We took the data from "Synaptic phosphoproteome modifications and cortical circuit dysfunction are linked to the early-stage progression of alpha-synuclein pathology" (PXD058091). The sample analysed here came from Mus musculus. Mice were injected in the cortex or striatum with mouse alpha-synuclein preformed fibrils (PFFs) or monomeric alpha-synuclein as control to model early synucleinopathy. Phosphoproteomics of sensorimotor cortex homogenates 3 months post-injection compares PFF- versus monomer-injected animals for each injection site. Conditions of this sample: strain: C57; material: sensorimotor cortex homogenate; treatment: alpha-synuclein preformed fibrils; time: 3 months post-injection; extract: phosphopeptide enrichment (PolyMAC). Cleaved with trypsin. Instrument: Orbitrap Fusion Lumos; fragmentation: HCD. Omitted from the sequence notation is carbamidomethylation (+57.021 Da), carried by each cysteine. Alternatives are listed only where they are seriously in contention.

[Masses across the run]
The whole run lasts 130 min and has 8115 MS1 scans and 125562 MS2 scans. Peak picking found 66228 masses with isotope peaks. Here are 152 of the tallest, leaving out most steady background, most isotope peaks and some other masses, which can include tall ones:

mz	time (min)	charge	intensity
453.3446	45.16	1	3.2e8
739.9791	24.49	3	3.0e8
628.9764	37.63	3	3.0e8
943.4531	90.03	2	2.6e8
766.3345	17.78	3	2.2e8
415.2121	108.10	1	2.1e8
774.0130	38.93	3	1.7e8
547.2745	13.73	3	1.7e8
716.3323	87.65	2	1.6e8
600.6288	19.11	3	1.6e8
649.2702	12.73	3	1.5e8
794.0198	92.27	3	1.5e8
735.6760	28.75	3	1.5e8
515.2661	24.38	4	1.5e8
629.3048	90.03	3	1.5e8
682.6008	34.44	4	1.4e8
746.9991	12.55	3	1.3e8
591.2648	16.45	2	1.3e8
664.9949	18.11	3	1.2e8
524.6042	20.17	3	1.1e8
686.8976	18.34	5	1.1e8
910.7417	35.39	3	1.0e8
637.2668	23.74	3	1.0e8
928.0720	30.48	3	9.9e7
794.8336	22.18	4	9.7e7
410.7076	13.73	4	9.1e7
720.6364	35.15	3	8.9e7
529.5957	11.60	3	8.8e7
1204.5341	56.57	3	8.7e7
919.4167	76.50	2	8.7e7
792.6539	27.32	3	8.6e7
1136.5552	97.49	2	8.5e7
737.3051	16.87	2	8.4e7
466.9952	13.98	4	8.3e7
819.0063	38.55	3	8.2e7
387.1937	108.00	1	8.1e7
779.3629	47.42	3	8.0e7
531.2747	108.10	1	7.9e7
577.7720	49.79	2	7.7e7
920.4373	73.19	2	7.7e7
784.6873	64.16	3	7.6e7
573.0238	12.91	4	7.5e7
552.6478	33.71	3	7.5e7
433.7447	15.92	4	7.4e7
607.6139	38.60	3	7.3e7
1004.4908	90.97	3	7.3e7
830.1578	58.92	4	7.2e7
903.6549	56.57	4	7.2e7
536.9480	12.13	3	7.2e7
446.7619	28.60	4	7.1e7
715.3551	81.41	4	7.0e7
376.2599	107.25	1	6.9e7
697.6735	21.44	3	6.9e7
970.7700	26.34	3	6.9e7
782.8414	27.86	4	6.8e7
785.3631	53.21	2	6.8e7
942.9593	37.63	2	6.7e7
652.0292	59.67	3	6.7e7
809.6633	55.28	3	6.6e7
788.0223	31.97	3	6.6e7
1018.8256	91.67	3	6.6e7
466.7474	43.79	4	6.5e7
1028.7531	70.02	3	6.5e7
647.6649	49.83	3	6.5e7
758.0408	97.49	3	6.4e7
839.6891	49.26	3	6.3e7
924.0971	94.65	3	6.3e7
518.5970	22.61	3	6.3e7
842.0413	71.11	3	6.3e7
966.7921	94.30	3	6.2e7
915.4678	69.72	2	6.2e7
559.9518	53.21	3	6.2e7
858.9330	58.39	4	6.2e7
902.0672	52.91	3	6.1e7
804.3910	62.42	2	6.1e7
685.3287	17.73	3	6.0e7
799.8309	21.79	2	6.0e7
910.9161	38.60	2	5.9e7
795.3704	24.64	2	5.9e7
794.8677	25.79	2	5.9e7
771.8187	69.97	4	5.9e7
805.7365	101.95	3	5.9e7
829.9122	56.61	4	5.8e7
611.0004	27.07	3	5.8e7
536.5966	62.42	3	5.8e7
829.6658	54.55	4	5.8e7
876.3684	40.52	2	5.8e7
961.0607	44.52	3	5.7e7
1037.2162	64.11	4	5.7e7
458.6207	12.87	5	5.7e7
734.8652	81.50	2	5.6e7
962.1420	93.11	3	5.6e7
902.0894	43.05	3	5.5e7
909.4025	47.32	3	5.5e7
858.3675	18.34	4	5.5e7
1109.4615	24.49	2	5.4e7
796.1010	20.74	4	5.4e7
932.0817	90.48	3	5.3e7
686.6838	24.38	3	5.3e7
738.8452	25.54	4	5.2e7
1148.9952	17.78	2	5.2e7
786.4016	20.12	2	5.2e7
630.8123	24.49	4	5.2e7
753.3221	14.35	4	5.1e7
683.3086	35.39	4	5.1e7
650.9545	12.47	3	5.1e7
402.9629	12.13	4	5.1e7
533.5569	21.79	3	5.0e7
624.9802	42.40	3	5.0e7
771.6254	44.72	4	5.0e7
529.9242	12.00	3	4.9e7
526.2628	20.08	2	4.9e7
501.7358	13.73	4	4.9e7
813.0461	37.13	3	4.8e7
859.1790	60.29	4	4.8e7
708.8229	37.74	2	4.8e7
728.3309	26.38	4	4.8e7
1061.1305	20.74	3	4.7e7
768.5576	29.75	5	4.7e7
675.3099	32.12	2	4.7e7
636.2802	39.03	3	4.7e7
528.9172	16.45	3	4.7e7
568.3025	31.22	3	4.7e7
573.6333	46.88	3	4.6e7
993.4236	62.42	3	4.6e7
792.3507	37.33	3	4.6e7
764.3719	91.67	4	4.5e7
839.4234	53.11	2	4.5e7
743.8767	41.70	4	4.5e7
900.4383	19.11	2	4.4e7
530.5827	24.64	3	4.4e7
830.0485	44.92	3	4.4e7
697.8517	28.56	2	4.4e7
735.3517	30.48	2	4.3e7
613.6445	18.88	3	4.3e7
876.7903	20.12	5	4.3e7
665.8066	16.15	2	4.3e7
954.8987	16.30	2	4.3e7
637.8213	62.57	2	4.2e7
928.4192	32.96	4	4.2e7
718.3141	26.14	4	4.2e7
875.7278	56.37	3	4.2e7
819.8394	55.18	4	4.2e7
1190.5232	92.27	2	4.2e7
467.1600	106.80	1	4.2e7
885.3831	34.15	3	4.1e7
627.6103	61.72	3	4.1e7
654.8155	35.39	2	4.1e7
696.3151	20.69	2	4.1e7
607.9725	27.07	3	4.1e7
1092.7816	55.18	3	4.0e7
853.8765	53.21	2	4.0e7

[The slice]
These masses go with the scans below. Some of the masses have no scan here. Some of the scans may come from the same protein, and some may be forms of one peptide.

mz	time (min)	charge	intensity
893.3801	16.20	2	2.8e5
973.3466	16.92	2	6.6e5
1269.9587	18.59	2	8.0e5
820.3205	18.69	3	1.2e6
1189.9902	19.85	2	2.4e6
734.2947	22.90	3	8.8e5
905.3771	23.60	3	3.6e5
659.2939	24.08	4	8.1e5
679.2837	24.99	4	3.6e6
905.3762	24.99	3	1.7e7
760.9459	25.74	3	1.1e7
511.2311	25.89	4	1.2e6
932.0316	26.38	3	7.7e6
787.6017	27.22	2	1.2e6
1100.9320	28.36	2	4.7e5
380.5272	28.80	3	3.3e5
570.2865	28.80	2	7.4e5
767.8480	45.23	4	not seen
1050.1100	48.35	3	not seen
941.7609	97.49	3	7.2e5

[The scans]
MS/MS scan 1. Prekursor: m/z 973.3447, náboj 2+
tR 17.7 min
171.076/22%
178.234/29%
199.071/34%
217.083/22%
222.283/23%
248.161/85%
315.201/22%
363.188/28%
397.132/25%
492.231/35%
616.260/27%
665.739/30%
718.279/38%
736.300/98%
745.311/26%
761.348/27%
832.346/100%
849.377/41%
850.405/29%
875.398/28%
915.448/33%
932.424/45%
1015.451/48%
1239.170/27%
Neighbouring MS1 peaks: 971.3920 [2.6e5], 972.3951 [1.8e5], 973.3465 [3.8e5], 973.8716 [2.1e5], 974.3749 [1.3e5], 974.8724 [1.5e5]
Best match: ESSES[Phospho]TNTT[Phospho]IEDEDTK, 15% or ESSES[Phospho]T[Phospho]NTTIEDEDTK, 10% or ESS[Phospho]ESTNTT[Phospho]IEDEDTK, 10% or ESSES[Phospho]TNT[Phospho]TIEDEDTK, 10%
Same sequence; the site is what is uncertain.
Source protein: Calcium/calmodulin-dependent protein kinase type II subunit alpha (Camk2a, P11798), if the peptide is right
Assignments (top candidate): 199.071 (b2-H2O), 217.083 (b2), 248.161 (y2), 363.188 (y3), 492.231 (y4), 736.300 (y6), 849.377 (y7), 932.424 (y8-H3PO4)

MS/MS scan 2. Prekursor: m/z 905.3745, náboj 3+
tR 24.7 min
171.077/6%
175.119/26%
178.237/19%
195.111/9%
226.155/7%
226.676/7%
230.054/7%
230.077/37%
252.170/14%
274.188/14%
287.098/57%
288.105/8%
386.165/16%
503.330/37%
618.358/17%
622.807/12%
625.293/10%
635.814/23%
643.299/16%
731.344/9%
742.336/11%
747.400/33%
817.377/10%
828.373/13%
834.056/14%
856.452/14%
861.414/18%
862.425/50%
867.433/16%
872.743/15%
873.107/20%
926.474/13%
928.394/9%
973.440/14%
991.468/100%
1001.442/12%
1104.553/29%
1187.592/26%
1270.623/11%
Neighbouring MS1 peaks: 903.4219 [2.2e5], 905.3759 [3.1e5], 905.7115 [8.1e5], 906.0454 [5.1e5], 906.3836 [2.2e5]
Best match: NDGVKESSES[Phospho]TNTT[Phospho]IEDEDTKVR, 10% or NDGVKESS[Phospho]ES[Phospho]TNTTIEDEDTKVR, 10% or NDGVKESS[Phospho]ESTNTT[Phospho]IEDEDTKVR, 10% or NDGVKES[Phospho]SES[Phospho]TNTTIEDEDTKVR, 10%
Same sequence; the site is what is uncertain.
Source protein: Calcium/calmodulin-dependent protein kinase type II subunit alpha (Camk2a, P11798), if the peptide is right
Assignments (top candidate): 175.119 (y1), 230.077 (b2), 252.170 (y4^2), 274.188 (y2), 287.098 (b3), 386.165 (b4), 503.330 (y4), 618.358 (y5), 625.293 (b6-H2O), 643.299 (b6), 747.400 (y6), 862.425 (y7), 928.394 (b9-H2O), 991.468 (y8), 1104.553 (y9), 1187.592 (y10-H3PO4)

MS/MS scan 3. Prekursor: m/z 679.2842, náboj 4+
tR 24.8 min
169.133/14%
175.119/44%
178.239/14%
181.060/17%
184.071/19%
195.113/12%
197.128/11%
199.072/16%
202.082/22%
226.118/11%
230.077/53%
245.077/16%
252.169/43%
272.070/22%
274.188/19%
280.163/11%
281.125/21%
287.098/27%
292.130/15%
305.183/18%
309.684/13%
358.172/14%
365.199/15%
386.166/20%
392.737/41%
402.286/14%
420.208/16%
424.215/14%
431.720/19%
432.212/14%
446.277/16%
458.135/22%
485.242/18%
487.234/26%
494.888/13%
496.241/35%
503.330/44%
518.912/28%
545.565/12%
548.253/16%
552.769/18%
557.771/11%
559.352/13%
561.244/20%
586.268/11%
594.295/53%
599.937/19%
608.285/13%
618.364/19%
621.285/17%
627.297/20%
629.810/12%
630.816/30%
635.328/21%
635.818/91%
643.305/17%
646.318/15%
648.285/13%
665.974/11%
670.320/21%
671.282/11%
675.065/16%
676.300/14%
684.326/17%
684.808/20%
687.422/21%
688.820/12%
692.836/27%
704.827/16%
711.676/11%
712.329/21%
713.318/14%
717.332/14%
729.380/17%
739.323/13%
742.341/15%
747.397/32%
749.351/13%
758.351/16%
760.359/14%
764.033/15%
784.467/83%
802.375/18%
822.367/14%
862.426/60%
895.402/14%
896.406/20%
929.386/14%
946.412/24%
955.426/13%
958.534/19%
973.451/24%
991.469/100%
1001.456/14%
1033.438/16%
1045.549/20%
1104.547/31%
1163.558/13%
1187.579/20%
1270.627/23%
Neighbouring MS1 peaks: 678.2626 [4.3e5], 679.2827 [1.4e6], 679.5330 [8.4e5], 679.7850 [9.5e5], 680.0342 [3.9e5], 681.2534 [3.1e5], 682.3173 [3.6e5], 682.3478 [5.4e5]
Best match: NDGVKESSESTNT[Phospho]T[Phospho]IEDEDTKVR, 40% or NDGVKESSEST[Phospho]NTT[Phospho]IEDEDTKVR, 20% or NDGVKESSES[Phospho]TNTT[Phospho]IEDEDTKVR, 10% or NDGVKESSES[Phospho]T[Phospho]NTTIEDEDTKVR, 5%
Same sequence; the site is what is uncertain.
Source protein: Calcium/calmodulin-dependent protein kinase type II subunit alpha (Camk2a, P11798), if the peptide is right
Assignments (top candidate): 175.119 (y1), 202.082 (a2), 230.077 (b2), 245.077 (internal ED), 252.169 (y4^2), 274.188 (y2), 287.098 (b3), 309.684 (y5^2), 358.172 (a4), 365.199 (y6-H2O^2), 386.166 (b4), 402.286 (y3), 431.720 (y7^2), 432.212 (internal KESS), 487.234 (y8-H2O^2), 496.241 (y8^2), 503.330 (y4), 552.769 (y9^2), 594.295 (y10-H3PO4^2), 618.364 (y5), 643.305 (b6), 684.808 (y11-H3PO4^2), 712.329 (b7-H2O), 713.318 (b7-NH3), 729.380 (y6-H2O), 747.397 (y6), 862.426 (y7), 929.386 (b9-NH3), 946.412 (b9), 973.451 (y8-H2O), 991.469 (y8), 1033.438 (b10), 1104.547 (y9), 1187.579 (y10-H3PO4)

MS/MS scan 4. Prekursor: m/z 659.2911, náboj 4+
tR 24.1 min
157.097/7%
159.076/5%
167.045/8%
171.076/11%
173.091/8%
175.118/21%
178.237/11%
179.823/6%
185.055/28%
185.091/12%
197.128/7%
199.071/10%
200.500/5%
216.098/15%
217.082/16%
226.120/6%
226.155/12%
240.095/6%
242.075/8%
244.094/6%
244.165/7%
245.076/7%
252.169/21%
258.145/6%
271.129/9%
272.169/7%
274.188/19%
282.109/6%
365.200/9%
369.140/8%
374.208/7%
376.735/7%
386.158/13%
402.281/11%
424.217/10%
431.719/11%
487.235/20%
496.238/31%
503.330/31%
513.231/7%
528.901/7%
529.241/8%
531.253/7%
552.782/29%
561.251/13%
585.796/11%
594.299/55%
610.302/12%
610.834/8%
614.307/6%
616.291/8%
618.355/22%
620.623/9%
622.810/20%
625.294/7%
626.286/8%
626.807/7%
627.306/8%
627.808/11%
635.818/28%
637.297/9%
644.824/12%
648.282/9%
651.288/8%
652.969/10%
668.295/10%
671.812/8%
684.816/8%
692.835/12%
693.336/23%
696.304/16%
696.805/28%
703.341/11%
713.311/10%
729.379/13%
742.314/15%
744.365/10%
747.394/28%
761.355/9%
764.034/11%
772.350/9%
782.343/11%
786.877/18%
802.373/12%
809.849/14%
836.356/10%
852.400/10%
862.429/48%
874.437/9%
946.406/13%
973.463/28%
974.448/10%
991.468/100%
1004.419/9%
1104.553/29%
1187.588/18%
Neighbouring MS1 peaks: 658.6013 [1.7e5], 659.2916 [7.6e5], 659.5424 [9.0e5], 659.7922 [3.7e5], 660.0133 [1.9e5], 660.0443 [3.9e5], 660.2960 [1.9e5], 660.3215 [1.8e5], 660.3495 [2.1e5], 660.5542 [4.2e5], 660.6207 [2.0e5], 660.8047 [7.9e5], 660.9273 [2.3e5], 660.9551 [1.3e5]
Best match: NDGVKESSESTNTT[Phospho]IEDEDTKVR, 60% or NDGVKESSESTNT[Phospho]TIEDEDTKVR, 25% or NDGVKESSES[Phospho]TNTTIEDEDTKVR, 5% or NDGVKESSEST[Phospho]NTTIEDEDTKVR, 5%
Same sequence; the site is what is uncertain.
Source protein: Calcium/calmodulin-dependent protein kinase type II subunit alpha (Camk2a, P11798)
Assignments (top candidate): 157.097 (internal GV), 175.118 (y1), 199.071 (internal ES-H2O), 216.098 (internal TN), 217.082 (internal ES), 245.076 (internal ED), 252.169 (y4^2), 258.145 (internal KE), 274.188 (y2), 365.200 (y6-H2O^2), 369.140 (b4-NH3), 374.208 (y6^2), 402.281 (y3), 431.719 (y7^2), 487.235 (y8-H2O^2), 496.238 (y8^2), 503.330 (y4), 552.782 (y9^2), 594.299 (y10-H3PO4^2), 618.355 (y5), 625.294 (b6-H2O), 626.286 (b6-NH3), 644.824 (y11-H3PO4^2), 684.816 (y11-H2O^2), 713.311 (b7-NH3), 729.379 (y6-H2O), 742.314 (y12-NH3^2), 747.394 (y6), 802.373 (y21^3), 836.356 (y14-NH3^2), 862.429 (y7), 946.406 (b9), 973.463 (y8-H2O), 974.448 (y8-NH3), 991.468 (y8), 1104.553 (y9), 1187.588 (y10-H3PO4)

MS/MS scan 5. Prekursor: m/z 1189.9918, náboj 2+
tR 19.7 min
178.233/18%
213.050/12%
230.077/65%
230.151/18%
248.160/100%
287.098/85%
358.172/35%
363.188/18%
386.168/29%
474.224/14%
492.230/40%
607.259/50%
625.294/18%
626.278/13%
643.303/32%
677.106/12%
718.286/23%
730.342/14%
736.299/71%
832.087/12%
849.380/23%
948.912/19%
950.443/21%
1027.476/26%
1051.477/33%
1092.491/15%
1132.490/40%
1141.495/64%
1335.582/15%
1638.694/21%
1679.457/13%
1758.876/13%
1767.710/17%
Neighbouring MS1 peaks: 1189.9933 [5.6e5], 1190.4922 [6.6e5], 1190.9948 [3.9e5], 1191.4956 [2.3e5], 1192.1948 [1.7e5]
Best match: NDGVKESSES[Phospho]TNTTIEDEDTK, 45% or NDGVKESSEST[Phospho]NTTIEDEDTK, 25% or NDGVKESS[Phospho]ESTNTTIEDEDTK, 20%
Same sequence; the site is what is uncertain.
Source protein: Calcium/calmodulin-dependent protein kinase type II subunit alpha (Camk2a, P11798)
Assignments (top candidate): 213.050 (b2-NH3), 230.077 (b2), 230.151 (y2-H2O), 248.160 (y2), 287.098 (b3), 358.172 (a4), 363.188 (y3), 386.168 (b4), 474.224 (y4-H2O), 492.230 (y4), 607.259 (y5), 625.294 (b6-H2O), 626.278 (b6-NH3), 643.303 (b6), 718.286 (y6-H2O), 730.342 (b7), 736.299 (y6), 849.380 (y7), 950.443 (y8), 1051.477 (y9), 1335.582 (y12-H3PO4), 1638.694 (y15-H3PO4)

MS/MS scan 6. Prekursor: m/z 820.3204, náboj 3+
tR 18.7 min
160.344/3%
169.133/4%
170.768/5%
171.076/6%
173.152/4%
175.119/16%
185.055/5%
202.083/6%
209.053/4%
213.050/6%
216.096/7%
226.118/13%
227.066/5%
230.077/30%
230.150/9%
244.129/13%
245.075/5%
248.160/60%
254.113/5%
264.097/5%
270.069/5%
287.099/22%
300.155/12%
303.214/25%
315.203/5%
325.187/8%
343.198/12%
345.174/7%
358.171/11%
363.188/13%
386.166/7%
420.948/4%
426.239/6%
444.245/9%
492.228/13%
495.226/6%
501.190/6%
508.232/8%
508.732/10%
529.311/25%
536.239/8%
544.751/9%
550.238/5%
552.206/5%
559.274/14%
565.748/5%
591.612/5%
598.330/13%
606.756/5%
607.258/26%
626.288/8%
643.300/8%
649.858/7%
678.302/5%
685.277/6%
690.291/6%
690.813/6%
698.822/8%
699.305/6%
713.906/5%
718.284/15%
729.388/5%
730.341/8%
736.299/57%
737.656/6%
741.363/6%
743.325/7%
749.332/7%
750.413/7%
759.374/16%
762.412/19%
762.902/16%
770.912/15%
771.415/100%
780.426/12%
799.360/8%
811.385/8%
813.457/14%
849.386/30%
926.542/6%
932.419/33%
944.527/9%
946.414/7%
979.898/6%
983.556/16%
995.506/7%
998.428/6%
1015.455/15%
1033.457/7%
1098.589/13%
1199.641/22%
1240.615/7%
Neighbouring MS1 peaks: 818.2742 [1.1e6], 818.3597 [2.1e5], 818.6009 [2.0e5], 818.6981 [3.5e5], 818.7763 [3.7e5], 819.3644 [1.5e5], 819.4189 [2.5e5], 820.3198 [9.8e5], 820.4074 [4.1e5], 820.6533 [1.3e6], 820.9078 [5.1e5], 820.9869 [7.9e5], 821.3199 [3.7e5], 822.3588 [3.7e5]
Best match: NDGVKESSES[Phospho]TNTT[Phospho]IEDEDTK, 30% or NDGVKESSES[Phospho]TNT[Phospho]TIEDEDTK, 20% or NDGVKESSEST[Phospho]NTT[Phospho]IEDEDTK, 15% or NDGVKESSESTNT[Phospho]T[Phospho]IEDEDTK, 10%
Same sequence; the site is what is uncertain.
Source protein: Calcium/calmodulin-dependent protein kinase type II subunit alpha (Camk2a, P11798), if the peptide is right
Assignments (top candidate): 202.083 (a2), 213.050 (b2-NH3), 230.077 (b2), 230.150 (y2-H2O), 248.160 (y2), 270.069 (b3-NH3), 287.099 (b3), 345.174 (y3-H2O), 358.171 (a4), 363.188 (y3), 386.166 (b4), 444.245 (internal VKES), 492.228 (y4), 607.258 (y5), 626.288 (b6-NH3), 643.300 (b6), 718.284 (y6-H2O), 730.341 (b7), 736.299 (y6), 799.360 (b8-H2O), 849.386 (y7), 932.419 (y8-H3PO4), 946.414 (b9), 1033.457 (y9-H3PO4)

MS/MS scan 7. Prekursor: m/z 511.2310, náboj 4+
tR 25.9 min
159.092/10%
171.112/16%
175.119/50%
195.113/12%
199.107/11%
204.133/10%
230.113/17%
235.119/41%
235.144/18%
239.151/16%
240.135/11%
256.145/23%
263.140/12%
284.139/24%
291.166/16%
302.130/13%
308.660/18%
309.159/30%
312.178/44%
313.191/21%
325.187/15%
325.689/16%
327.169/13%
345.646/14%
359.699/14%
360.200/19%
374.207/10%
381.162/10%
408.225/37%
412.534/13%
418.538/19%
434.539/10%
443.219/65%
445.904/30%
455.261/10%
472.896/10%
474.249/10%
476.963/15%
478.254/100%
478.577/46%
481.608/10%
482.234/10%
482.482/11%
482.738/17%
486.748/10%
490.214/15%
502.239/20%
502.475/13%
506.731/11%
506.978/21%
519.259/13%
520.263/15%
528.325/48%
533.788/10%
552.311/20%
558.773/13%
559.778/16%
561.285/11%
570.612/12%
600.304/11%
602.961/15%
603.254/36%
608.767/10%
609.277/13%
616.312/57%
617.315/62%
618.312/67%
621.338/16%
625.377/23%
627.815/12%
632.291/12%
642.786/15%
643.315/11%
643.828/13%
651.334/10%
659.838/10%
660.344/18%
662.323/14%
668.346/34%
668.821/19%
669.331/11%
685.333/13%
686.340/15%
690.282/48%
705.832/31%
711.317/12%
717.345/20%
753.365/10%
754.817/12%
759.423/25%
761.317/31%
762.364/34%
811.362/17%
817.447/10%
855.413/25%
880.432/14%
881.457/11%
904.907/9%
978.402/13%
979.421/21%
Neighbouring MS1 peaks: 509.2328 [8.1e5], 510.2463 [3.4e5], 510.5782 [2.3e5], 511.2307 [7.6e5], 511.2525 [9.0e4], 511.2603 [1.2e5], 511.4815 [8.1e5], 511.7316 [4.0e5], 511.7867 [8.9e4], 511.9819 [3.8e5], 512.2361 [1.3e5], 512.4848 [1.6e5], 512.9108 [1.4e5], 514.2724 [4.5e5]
Best match: HPWISHRS[Phospho]TVASCMHR, 55% or HPWISHRST[Phospho]VASCMHR, 30% or HPWIS[Phospho]HRSTVASCMHR, 15%
Same sequence; the site is what is uncertain.
Source protein: Calcium/calmodulin-dependent protein kinase type II subunit alpha (Camk2a, P11798)
Assignments (top candidate): 159.092 (imm W), 175.119 (y1), 235.119 (b2), 302.130 (y4^2), 312.178 (y2), 345.646 (y5^2), 381.162 (y6^2), 443.219 (y3), 476.963 (y15^4), 506.731 (prec-H2O^4), 506.978 (prec-NH3^4), 603.254 (y4), 632.291 (b10-H2O^2), 690.282 (y5), 705.832 (y12-H3PO4^2), 754.817 (y12^2), 761.317 (y6), 762.364 (y13-H3PO4^2), 811.362 (y13^2), 855.413 (y14-H3PO4^2)

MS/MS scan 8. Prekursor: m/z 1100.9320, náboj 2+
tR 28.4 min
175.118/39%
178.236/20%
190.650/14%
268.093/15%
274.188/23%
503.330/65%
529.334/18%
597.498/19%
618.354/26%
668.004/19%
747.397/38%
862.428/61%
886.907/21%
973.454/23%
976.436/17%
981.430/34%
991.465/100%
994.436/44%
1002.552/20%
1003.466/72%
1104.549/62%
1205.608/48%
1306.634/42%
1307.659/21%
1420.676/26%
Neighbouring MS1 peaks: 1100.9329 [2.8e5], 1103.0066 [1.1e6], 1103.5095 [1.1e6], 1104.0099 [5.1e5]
Best match: ES[Phospho]S[Phospho]ESTNTTIEDEDTKVR, 30% or ES[Phospho]SES[Phospho]TNTTIEDEDTKVR, 25% or ESS[Phospho]ES[Phospho]TNTTIEDEDTKVR, 25% or ESS[Phospho]EST[Phospho]NTTIEDEDTKVR, 5%
Same sequence; the site is what is uncertain.
Source protein: Calcium/calmodulin-dependent protein kinase type II subunit alpha (Camk2a, P11798)
Assignments (top candidate): 175.118 (y1), 274.188 (y2), 503.330 (y4), 618.354 (y5), 747.397 (y6), 862.428 (y7), 973.454 (y8-H2O), 991.465 (y8), 1104.549 (y9), 1205.608 (y10), 1306.634 (y11), 1420.676 (y12)

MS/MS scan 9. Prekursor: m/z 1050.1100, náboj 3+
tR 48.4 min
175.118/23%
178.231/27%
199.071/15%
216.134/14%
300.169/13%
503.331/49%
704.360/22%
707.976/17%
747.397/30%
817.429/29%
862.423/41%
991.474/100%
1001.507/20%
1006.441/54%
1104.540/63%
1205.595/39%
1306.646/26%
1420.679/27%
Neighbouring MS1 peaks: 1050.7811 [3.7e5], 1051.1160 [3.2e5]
Best match: KSSSSVQLMES[Phospho]S[Phospho]ESTNTTIEDEDTKVR, 30% or KSSSSVQLMES[Phospho]SES[Phospho]TNTTIEDEDTKVR, 15% or KSSSSVQLMESS[Phospho]ES[Phospho]TNTTIEDEDTKVR, 15% or KSSSSVQLMESS[Phospho]EST[Phospho]NTTIEDEDTKVR, 5%
Same sequence; the site is what is uncertain.
Source protein: a variant or close relative of Calcium/calmodulin-dependent protein kinase type II subunit alpha (Camk2a, P11798), if the peptide is right
Assignments (top candidate): 175.118 (y1), 216.134 (b2), 503.331 (y4), 704.360 (b7), 747.397 (y6), 817.429 (b8), 862.423 (y7), 991.474 (y8), 1104.540 (y9), 1205.595 (y10), 1306.646 (y11), 1420.679 (y12)

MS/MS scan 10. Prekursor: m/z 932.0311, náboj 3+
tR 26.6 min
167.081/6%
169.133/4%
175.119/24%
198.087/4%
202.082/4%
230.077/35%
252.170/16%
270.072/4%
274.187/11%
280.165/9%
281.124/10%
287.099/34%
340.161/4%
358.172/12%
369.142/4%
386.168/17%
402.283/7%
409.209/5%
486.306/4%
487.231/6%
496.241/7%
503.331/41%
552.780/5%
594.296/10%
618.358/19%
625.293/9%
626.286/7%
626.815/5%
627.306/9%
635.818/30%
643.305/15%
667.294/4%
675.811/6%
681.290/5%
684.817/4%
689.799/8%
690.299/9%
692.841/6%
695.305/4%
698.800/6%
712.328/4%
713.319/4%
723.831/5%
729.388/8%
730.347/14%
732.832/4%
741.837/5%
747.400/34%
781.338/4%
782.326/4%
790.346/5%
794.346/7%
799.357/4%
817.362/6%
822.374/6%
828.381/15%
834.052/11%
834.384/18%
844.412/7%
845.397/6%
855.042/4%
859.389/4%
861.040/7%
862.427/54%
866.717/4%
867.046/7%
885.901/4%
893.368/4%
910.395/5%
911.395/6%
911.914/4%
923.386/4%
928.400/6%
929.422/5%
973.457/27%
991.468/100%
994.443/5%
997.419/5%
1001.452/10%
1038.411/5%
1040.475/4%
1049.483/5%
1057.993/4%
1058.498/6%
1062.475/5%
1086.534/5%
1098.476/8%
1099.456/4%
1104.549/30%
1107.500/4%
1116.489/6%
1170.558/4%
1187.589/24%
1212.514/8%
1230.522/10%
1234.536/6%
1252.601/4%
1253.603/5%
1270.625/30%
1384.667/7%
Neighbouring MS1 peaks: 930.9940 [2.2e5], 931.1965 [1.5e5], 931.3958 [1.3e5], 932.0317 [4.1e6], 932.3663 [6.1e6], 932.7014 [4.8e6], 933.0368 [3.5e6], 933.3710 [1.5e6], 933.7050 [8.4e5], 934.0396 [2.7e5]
Best match: NDGVKESSES[Phospho]TNT[Phospho]T[Phospho]IEDEDTKVR, 45% or NDGVKESS[Phospho]ESTNT[Phospho]T[Phospho]IEDEDTKVR, 20% or NDGVKESSEST[Phospho]NT[Phospho]T[Phospho]IEDEDTKVR, 20%
Same sequence; the site is what is uncertain.
Source protein: Calcium/calmodulin-dependent protein kinase type II subunit alpha (Camk2a, P11798)
Assignments (top candidate): 175.119 (y1), 202.082 (a2), 230.077 (b2), 252.170 (y4^2), 270.072 (b3-NH3), 274.187 (y2), 287.099 (b3), 358.172 (a4), 369.142 (b4-NH3), 386.168 (b4), 402.283 (y3), 486.306 (y4-NH3), 487.231 (y8-H2O^2), 496.241 (y8^2), 503.331 (y4), 552.780 (y9^2), 594.296 (y10-H3PO4^2), 618.358 (y5), 625.293 (b6-H2O), 643.305 (b6), 712.328 (b7-H2O), 729.388 (y6-H2O), 747.400 (y6), 799.357 (b8-H2O), 817.362 (b8), 844.412 (y7-H2O), 845.397 (y7-NH3), 862.427 (y7), 928.400 (b9-H2O), 973.457 (y8-H2O), 991.468 (y8), 1086.534 (y9-H2O), 1104.549 (y9), 1116.489 (b11-H3PO4), 1187.589 (y10-H3PO4), 1230.522 (b12-H3PO4)

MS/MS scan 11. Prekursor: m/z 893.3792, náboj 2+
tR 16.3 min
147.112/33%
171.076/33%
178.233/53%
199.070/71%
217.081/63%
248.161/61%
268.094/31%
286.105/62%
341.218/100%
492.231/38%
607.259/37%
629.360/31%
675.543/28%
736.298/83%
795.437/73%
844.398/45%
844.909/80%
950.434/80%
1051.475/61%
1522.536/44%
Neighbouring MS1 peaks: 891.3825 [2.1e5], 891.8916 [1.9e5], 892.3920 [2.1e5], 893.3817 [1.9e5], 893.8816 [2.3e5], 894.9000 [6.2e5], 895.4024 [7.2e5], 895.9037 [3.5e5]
Best match: ESSESTNTTIEDEDTK, 99%
Source protein: Calcium/calmodulin-dependent protein kinase type II subunit alpha (Camk2a, P11798)
Assignments: 147.112 (y1), 199.070 (b2-H2O), 217.081 (b2), 248.161 (y2), 286.105 (b3-H2O), 492.231 (y4), 607.259 (y5), 736.298 (y6), 950.434 (y8), 1051.475 (y9)

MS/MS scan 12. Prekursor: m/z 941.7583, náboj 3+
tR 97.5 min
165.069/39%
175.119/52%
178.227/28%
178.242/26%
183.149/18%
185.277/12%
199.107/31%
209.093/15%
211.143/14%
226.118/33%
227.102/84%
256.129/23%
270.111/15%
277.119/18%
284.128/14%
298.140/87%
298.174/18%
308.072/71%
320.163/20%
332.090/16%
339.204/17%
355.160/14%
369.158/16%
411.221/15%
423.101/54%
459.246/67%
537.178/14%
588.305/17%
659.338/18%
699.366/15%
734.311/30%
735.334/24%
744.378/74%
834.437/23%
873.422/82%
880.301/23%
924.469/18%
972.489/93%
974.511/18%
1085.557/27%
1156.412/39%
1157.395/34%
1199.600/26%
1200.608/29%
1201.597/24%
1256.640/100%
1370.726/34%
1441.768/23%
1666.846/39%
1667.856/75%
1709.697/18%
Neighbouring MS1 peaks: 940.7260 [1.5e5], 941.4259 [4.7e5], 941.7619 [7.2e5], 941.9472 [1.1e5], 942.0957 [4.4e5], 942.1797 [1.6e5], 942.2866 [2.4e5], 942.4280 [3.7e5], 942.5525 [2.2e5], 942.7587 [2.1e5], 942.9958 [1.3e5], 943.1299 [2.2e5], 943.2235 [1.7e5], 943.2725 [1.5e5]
Best match: M[Oxidation]CDPGMTAFEPEALGNLVEGLDFHR at M+1, 70%
Source protein: Calcium/calmodulin-dependent protein kinase type II subunit alpha (Camk2a, P11798), if the peptide is right
Assignments: 175.119 (y1), 199.107 (internal EP-CO), 209.093 (internal EP-H2O), 227.102 (internal EP), 270.111 (internal DPG), 277.119 (internal FE), 298.140 (internal PEA), 308.072 (b2), 411.221 (internal PEAL), 423.101 (b3), 459.246 (y3), 744.378 (y6), 873.422 (y7), 880.301 (b8), 972.489 (y8), 1156.412 (b10), 1256.640 (y11), 1666.846 (y15), 1667.856 (y15 13C)

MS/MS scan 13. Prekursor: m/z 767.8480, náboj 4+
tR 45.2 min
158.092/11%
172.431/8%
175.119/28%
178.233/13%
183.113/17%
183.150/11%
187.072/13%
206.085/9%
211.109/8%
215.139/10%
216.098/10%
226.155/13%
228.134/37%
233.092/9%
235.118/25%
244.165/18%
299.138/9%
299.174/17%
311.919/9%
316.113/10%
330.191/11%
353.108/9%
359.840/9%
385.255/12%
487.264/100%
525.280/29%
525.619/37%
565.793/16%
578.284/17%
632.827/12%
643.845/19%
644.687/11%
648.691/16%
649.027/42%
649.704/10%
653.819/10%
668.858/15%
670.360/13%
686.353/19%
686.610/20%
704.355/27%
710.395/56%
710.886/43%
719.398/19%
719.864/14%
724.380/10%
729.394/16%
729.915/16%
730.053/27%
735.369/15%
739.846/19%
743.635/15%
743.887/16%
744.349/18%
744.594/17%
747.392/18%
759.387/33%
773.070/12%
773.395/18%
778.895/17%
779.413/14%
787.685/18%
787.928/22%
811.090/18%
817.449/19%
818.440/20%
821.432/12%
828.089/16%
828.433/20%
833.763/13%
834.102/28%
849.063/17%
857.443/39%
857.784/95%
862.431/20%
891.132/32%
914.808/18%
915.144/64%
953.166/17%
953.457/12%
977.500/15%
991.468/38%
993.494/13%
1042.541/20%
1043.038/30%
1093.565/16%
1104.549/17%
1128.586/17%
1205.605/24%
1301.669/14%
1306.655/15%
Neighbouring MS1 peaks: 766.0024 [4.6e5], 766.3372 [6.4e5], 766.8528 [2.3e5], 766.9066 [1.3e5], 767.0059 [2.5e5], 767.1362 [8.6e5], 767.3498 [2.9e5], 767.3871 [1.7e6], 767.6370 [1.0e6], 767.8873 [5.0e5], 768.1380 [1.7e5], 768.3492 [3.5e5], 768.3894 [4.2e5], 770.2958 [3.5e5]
Best match: KSSSSVQLMES[Phospho]SESTNTTIEDEDTKVR, 35% or KSSSSVQLMESS[Phospho]ESTNTTIEDEDTKVR, 25% or KSSSSVQLMESSES[Phospho]TNTTIEDEDTKVR, 20%
Same sequence; the site is what is uncertain.
Source protein: a variant or close relative of Calcium/calmodulin-dependent protein kinase type II subunit alpha (Camk2a, P11798), if the peptide is right
Assignments (top candidate): 158.092 (y1-NH3), 175.119 (y1), 385.255 (y3-NH3), 653.819 (y11^2), 686.353 (b7-H2O), 704.355 (b7), 729.394 (y6-H2O), 747.392 (y6), 817.449 (b8), 862.431 (y7), 991.468 (y8), 1104.549 (y9), 1205.605 (y10), 1306.655 (y11)

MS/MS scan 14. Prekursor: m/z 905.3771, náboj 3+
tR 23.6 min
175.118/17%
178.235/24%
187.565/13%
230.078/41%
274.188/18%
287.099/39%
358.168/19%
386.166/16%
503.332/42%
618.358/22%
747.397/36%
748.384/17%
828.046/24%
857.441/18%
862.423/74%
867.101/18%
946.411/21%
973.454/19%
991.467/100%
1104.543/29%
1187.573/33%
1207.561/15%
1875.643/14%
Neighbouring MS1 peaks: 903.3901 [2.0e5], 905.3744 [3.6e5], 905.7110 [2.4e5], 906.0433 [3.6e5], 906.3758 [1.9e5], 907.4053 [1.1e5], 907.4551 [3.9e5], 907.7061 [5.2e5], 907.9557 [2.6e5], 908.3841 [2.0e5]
Best match: NDGVKESSES[Phospho]T[Phospho]NTTIEDEDTKVR, 20% or NDGVKESSES[Phospho]TNT[Phospho]TIEDEDTKVR, 15% or NDGVKESSEST[Phospho]NT[Phospho]TIEDEDTKVR, 10% or NDGVKESSES[Phospho]TNTT[Phospho]IEDEDTKVR, 10%
Same sequence; the site is what is uncertain.
Source protein: Calcium/calmodulin-dependent protein kinase type II subunit alpha (Camk2a, P11798), if the peptide is right
Assignments (top candidate): 175.118 (y1), 230.078 (b2), 274.188 (y2), 287.099 (b3), 386.166 (b4), 503.332 (y4), 618.358 (y5), 747.397 (y6), 862.423 (y7), 946.411 (b9), 973.454 (y8-H2O), 991.467 (y8), 1104.543 (y9), 1187.573 (y10-H2O)

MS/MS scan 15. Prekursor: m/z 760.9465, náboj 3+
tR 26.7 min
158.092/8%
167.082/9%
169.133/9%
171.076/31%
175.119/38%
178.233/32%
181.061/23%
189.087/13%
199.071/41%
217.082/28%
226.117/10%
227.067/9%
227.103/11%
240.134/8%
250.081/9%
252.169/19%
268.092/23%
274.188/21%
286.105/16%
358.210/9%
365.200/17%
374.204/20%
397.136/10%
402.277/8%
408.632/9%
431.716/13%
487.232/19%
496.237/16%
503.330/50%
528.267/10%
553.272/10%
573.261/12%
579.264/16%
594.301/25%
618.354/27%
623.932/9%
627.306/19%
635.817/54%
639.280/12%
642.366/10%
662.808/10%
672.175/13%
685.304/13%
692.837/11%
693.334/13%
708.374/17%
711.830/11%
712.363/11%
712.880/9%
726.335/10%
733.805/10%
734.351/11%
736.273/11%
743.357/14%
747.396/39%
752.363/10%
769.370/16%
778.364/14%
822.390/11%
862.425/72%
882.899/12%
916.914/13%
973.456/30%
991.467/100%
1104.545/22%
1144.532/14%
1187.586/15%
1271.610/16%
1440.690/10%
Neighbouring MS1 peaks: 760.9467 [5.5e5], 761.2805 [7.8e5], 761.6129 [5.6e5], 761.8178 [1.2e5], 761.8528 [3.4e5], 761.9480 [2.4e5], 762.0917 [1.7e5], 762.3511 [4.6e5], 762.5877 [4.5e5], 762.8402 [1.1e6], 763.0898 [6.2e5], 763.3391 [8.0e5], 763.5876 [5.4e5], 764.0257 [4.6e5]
Best match: ESS[Phospho]ES[Phospho]TNTT[Phospho]IEDEDTKVR, 40% or ES[Phospho]SES[Phospho]TNTT[Phospho]IEDEDTKVR, 20% or ESSES[Phospho]T[Phospho]NTT[Phospho]IEDEDTKVR, 10%
Same sequence; the site is what is uncertain.
Source protein: Calcium/calmodulin-dependent protein kinase type II subunit alpha (Camk2a, P11798), if the peptide is right
Assignments (top candidate): 158.092 (y1-NH3), 175.119 (y1), 189.087 (a2), 199.071 (b2-H2O), 217.082 (b2), 252.169 (y4^2), 274.188 (y2), 286.105 (b3-H3PO4), 365.200 (y6-H2O^2), 374.204 (y6^2), 402.277 (y3), 431.716 (y7^2), 487.232 (y8-H2O^2), 496.237 (y8^2), 503.330 (y4), 594.301 (y10-H3PO4^2), 618.354 (y5), 685.304 (y11-NH3^2), 747.396 (y6), 752.363 (y13-H3PO4^2), 862.425 (y7), 973.456 (y8-H2O), 991.467 (y8), 1104.545 (y9), 1187.586 (y10-H3PO4)

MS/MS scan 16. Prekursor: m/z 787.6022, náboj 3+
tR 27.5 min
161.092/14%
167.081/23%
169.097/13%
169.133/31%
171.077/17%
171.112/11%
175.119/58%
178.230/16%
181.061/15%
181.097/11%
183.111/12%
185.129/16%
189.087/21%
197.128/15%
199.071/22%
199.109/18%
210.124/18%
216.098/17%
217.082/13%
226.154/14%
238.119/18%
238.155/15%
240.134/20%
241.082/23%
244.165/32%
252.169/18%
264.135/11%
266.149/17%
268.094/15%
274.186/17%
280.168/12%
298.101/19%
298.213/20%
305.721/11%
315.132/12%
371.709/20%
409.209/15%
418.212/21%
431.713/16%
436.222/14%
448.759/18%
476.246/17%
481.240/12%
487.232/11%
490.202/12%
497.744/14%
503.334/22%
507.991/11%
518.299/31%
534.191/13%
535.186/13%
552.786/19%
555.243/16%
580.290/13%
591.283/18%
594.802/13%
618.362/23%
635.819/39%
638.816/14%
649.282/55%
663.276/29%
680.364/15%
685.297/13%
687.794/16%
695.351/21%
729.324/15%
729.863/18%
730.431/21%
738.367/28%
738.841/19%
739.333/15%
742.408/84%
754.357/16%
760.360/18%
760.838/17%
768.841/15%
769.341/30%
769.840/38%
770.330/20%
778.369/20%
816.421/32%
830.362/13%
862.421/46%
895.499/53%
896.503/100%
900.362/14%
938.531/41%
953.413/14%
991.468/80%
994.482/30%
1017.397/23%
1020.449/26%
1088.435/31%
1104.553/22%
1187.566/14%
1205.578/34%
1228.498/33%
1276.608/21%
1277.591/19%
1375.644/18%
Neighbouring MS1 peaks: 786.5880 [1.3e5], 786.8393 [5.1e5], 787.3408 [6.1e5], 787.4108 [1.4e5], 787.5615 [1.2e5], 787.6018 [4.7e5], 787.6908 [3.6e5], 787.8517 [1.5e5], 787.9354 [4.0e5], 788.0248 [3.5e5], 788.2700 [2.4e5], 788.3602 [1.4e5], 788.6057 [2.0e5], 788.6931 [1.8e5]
Best match: ESS[Phospho]ES[Phospho]T[Phospho]NT[Phospho]TIEDEDTKVR, 30% or ES[Phospho]S[Phospho]ES[Phospho]T[Phospho]NTTIEDEDTKVR, 15% or ESS[Phospho]ES[Phospho]T[Phospho]NTT[Phospho]IEDEDTKVR, 10% or ES[Phospho]SES[Phospho]T[Phospho]NT[Phospho]TIEDEDTKVR, 5%
Same sequence; the site is what is uncertain.
Source protein: Calcium/calmodulin-dependent protein kinase type II subunit alpha (Camk2a, P11798), if the peptide is right
Assignments (top candidate): 175.119 (y1), 189.087 (a2), 199.071 (b2-H2O), 217.082 (b2), 252.169 (y4^2), 274.186 (y2), 431.713 (y7^2), 487.232 (y8-H2O^2), 503.334 (y4), 552.786 (y9^2), 594.802 (y10-NH3^2), 618.362 (y5), 685.297 (y11-NH3^2), 862.421 (y7), 991.468 (y8), 1104.553 (y9), 1205.578 (y10)

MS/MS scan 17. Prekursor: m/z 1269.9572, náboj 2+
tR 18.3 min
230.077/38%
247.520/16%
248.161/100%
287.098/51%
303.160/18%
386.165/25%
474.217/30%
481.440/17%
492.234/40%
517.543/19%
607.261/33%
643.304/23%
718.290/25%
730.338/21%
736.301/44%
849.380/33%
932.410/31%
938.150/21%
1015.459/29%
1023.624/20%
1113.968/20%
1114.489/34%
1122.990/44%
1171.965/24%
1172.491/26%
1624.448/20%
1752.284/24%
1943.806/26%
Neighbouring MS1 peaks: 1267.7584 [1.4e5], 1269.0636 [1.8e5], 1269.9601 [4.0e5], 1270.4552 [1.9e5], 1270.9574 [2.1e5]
Best match: NDGVKESS[Phospho]ES[Phospho]T[Phospho]NTTIEDEDTK, 25% or NDGVKESS[Phospho]ES[Phospho]TNT[Phospho]TIEDEDTK, 15% or NDGVKESS[Phospho]EST[Phospho]NT[Phospho]TIEDEDTK, 10% or NDGVKESS[Phospho]ES[Phospho]TNTT[Phospho]IEDEDTK, 10%
Same sequence; the site is what is uncertain.
Source protein: Calcium/calmodulin-dependent protein kinase type II subunit alpha (Camk2a, P11798), if the peptide is right
Assignments (top candidate): 230.077 (b2), 248.161 (y2), 287.098 (b3), 386.165 (b4), 474.217 (y4-H2O), 492.234 (y4), 607.261 (y5), 643.304 (b6), 718.290 (y6-H2O), 730.338 (b7), 736.301 (y6), 849.380 (y7), 932.410 (y8-H2O)

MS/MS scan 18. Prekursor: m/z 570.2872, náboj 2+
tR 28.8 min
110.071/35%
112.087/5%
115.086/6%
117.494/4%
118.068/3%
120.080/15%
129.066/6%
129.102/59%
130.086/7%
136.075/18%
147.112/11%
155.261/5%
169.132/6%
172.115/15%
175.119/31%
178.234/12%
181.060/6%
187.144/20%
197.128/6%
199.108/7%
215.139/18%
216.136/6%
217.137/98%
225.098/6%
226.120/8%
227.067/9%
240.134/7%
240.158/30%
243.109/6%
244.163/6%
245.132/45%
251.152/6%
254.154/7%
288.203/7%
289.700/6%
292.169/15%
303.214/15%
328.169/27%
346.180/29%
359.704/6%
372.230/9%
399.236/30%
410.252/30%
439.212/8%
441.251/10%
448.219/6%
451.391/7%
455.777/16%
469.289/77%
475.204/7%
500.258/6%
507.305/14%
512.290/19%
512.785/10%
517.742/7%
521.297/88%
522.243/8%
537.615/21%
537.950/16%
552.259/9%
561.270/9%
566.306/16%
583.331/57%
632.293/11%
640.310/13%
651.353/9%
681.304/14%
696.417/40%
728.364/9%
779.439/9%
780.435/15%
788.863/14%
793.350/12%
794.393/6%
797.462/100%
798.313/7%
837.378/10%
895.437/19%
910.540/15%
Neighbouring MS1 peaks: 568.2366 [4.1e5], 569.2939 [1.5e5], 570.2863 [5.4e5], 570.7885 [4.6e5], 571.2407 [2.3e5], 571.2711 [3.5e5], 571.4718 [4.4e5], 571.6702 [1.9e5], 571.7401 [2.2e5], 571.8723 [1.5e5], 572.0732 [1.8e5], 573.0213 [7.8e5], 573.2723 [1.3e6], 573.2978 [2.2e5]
Best match: MLTINPS[Phospho]KR, 99%
Source protein: Calcium/calmodulin-dependent protein kinase type II subunit alpha (Camk2a, P11798)
Assignments: 112.087 (imm R-NH3), 175.119 (y1), 187.144 (internal LT-CO), 197.128 (internal LT-H2O), 215.139 (internal LT), 217.137 (a2), 245.132 (b2), 292.169 (y5-H3PO4^2), 303.214 (y2), 328.169 (b3-H2O), 346.180 (b3), 399.236 (y7-H3PO4^2), 441.251 (b4-H2O), 448.219 (y7^2), 455.777 (y8-H3PO4^2), 469.289 (y4-H3PO4), 521.297 (prec-H3PO4^2), 583.331 (y5-H3PO4), 681.304 (y5), 696.417 (y6-H3PO4), 794.393 (y6), 797.462 (y7-H3PO4), 895.437 (y7), 910.540 (y8-H3PO4)

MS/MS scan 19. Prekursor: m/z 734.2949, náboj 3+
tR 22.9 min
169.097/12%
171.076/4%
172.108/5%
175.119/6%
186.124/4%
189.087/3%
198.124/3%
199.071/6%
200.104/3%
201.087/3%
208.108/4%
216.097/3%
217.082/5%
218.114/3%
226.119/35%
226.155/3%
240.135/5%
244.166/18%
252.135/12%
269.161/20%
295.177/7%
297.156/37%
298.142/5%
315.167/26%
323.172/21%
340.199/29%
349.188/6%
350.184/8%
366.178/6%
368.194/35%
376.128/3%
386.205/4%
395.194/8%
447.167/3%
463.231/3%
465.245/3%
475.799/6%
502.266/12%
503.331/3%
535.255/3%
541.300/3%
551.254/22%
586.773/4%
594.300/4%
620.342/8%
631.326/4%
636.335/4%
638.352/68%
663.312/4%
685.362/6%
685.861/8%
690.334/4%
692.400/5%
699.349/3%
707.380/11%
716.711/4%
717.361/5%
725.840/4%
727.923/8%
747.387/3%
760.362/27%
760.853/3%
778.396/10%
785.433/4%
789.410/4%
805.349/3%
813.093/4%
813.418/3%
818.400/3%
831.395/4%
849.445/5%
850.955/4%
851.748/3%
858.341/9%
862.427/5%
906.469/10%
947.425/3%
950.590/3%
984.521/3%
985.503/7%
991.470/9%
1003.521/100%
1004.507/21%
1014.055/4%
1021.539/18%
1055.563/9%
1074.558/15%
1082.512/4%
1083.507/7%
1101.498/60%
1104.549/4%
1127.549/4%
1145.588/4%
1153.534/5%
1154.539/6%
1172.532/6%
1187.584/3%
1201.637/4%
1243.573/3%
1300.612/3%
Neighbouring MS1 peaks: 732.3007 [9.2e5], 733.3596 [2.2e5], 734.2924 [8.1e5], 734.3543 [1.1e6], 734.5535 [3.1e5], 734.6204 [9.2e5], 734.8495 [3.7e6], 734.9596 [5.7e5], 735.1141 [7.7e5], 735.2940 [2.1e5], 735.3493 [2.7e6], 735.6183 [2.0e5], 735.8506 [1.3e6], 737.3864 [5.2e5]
Best match: ESSES[Phospho]TNTT[Phospho]IEDEDTKVR, 35% or ESS[Phospho]ESTNTT[Phospho]IEDEDTKVR, 30% or ESSEST[Phospho]NTT[Phospho]IEDEDTKVR, 10%
Same sequence; the site is what is uncertain.
Source protein: Calcium/calmodulin-dependent protein kinase type II subunit alpha (Camk2a, P11798), if the peptide is right
Assignments (top candidate): 175.119 (y1), 189.087 (a2), 199.071 (b2-H2O), 217.082 (b2), 503.331 (y4), 594.300 (y10-H3PO4^2), 862.427 (y7), 991.470 (y8), 1104.549 (y9), 1187.584 (y10-H3PO4)

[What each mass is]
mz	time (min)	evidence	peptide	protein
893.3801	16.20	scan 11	ESSESTNTTIEDEDTK	Camk2a
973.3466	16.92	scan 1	ESSES[Phospho]TNTT[Phospho]IEDEDTK (only a guess)	Camk2a, if the peptide is right
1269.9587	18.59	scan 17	NDGVKESS[Phospho]ES[Phospho]T[Phospho]NTTIEDEDTK (only a guess)	Camk2a, if the peptide is right
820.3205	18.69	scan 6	NDGVKESSES[Phospho]TNTT[Phospho]IEDEDTK (only a guess)	Camk2a, if the peptide is right
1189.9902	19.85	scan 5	NDGVKESSES[Phospho]TNTTIEDEDTK (site uncertain)	Camk2a
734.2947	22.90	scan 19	ESSES[Phospho]TNTT[Phospho]IEDEDTKVR (only a guess)	Camk2a, if the peptide is right
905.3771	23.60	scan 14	NDGVKESSES[Phospho]T[Phospho]NTTIEDEDTKVR (only a guess)	Camk2a, if the peptide is right
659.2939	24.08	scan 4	NDGVKESSESTNTT[Phospho]IEDEDTKVR (site uncertain)	Camk2a
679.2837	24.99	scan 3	NDGVKESSESTNT[Phospho]T[Phospho]IEDEDTKVR (only a guess)	Camk2a, if the peptide is right
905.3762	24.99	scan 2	NDGVKESSES[Phospho]TNTT[Phospho]IEDEDTKVR (only a guess)	Camk2a, if the peptide is right
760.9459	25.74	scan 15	ESS[Phospho]ES[Phospho]TNTT[Phospho]IEDEDTKVR (only a guess)	Camk2a, if the peptide is right
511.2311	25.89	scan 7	HPWISHRS[Phospho]TVASCMHR (site uncertain)	Camk2a
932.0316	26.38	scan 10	NDGVKESSES[Phospho]TNT[Phospho]T[Phospho]IEDEDTKVR (site uncertain)	Camk2a
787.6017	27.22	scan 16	ESS[Phospho]ES[Phospho]T[Phospho]NT[Phospho]TIEDEDTKVR (only a guess)	Camk2a, if the peptide is right
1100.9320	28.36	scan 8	ES[Phospho]S[Phospho]ESTNTTIEDEDTKVR (site uncertain)	Camk2a
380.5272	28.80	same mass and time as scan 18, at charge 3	MLTINPS[Phospho]KR	Camk2a
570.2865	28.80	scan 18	MLTINPS[Phospho]KR	Camk2a
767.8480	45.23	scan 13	KSSSSVQLMES[Phospho]SESTNTTIEDEDTKVR (only a guess)	a variant or close relative of Camk2a, if the peptide is right
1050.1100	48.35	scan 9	KSSSSVQLMES[Phospho]S[Phospho]ESTNTTIEDEDTKVR (only a guess)	a variant or close relative of Camk2a, if the peptide is right
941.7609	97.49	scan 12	M[Oxidation]CDPGMTAFEPEALGNLVEGLDFHR at M+1 (uncertain)	Camk2a, if the peptide is right

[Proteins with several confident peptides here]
- Scans 4, 5, 7, 8, 10, 11 and 18: 6 peptides of Calcium/calmodulin-dependent protein kinase type II subunit alpha (Camk2a, P11798). These scans cover residues 251-259, 268-283 and 324-346 of its 478 residues. Scans 1, 2, 3, 6, 9, 12, 13, 14, 15, 16, 17 and 19 may belong here too.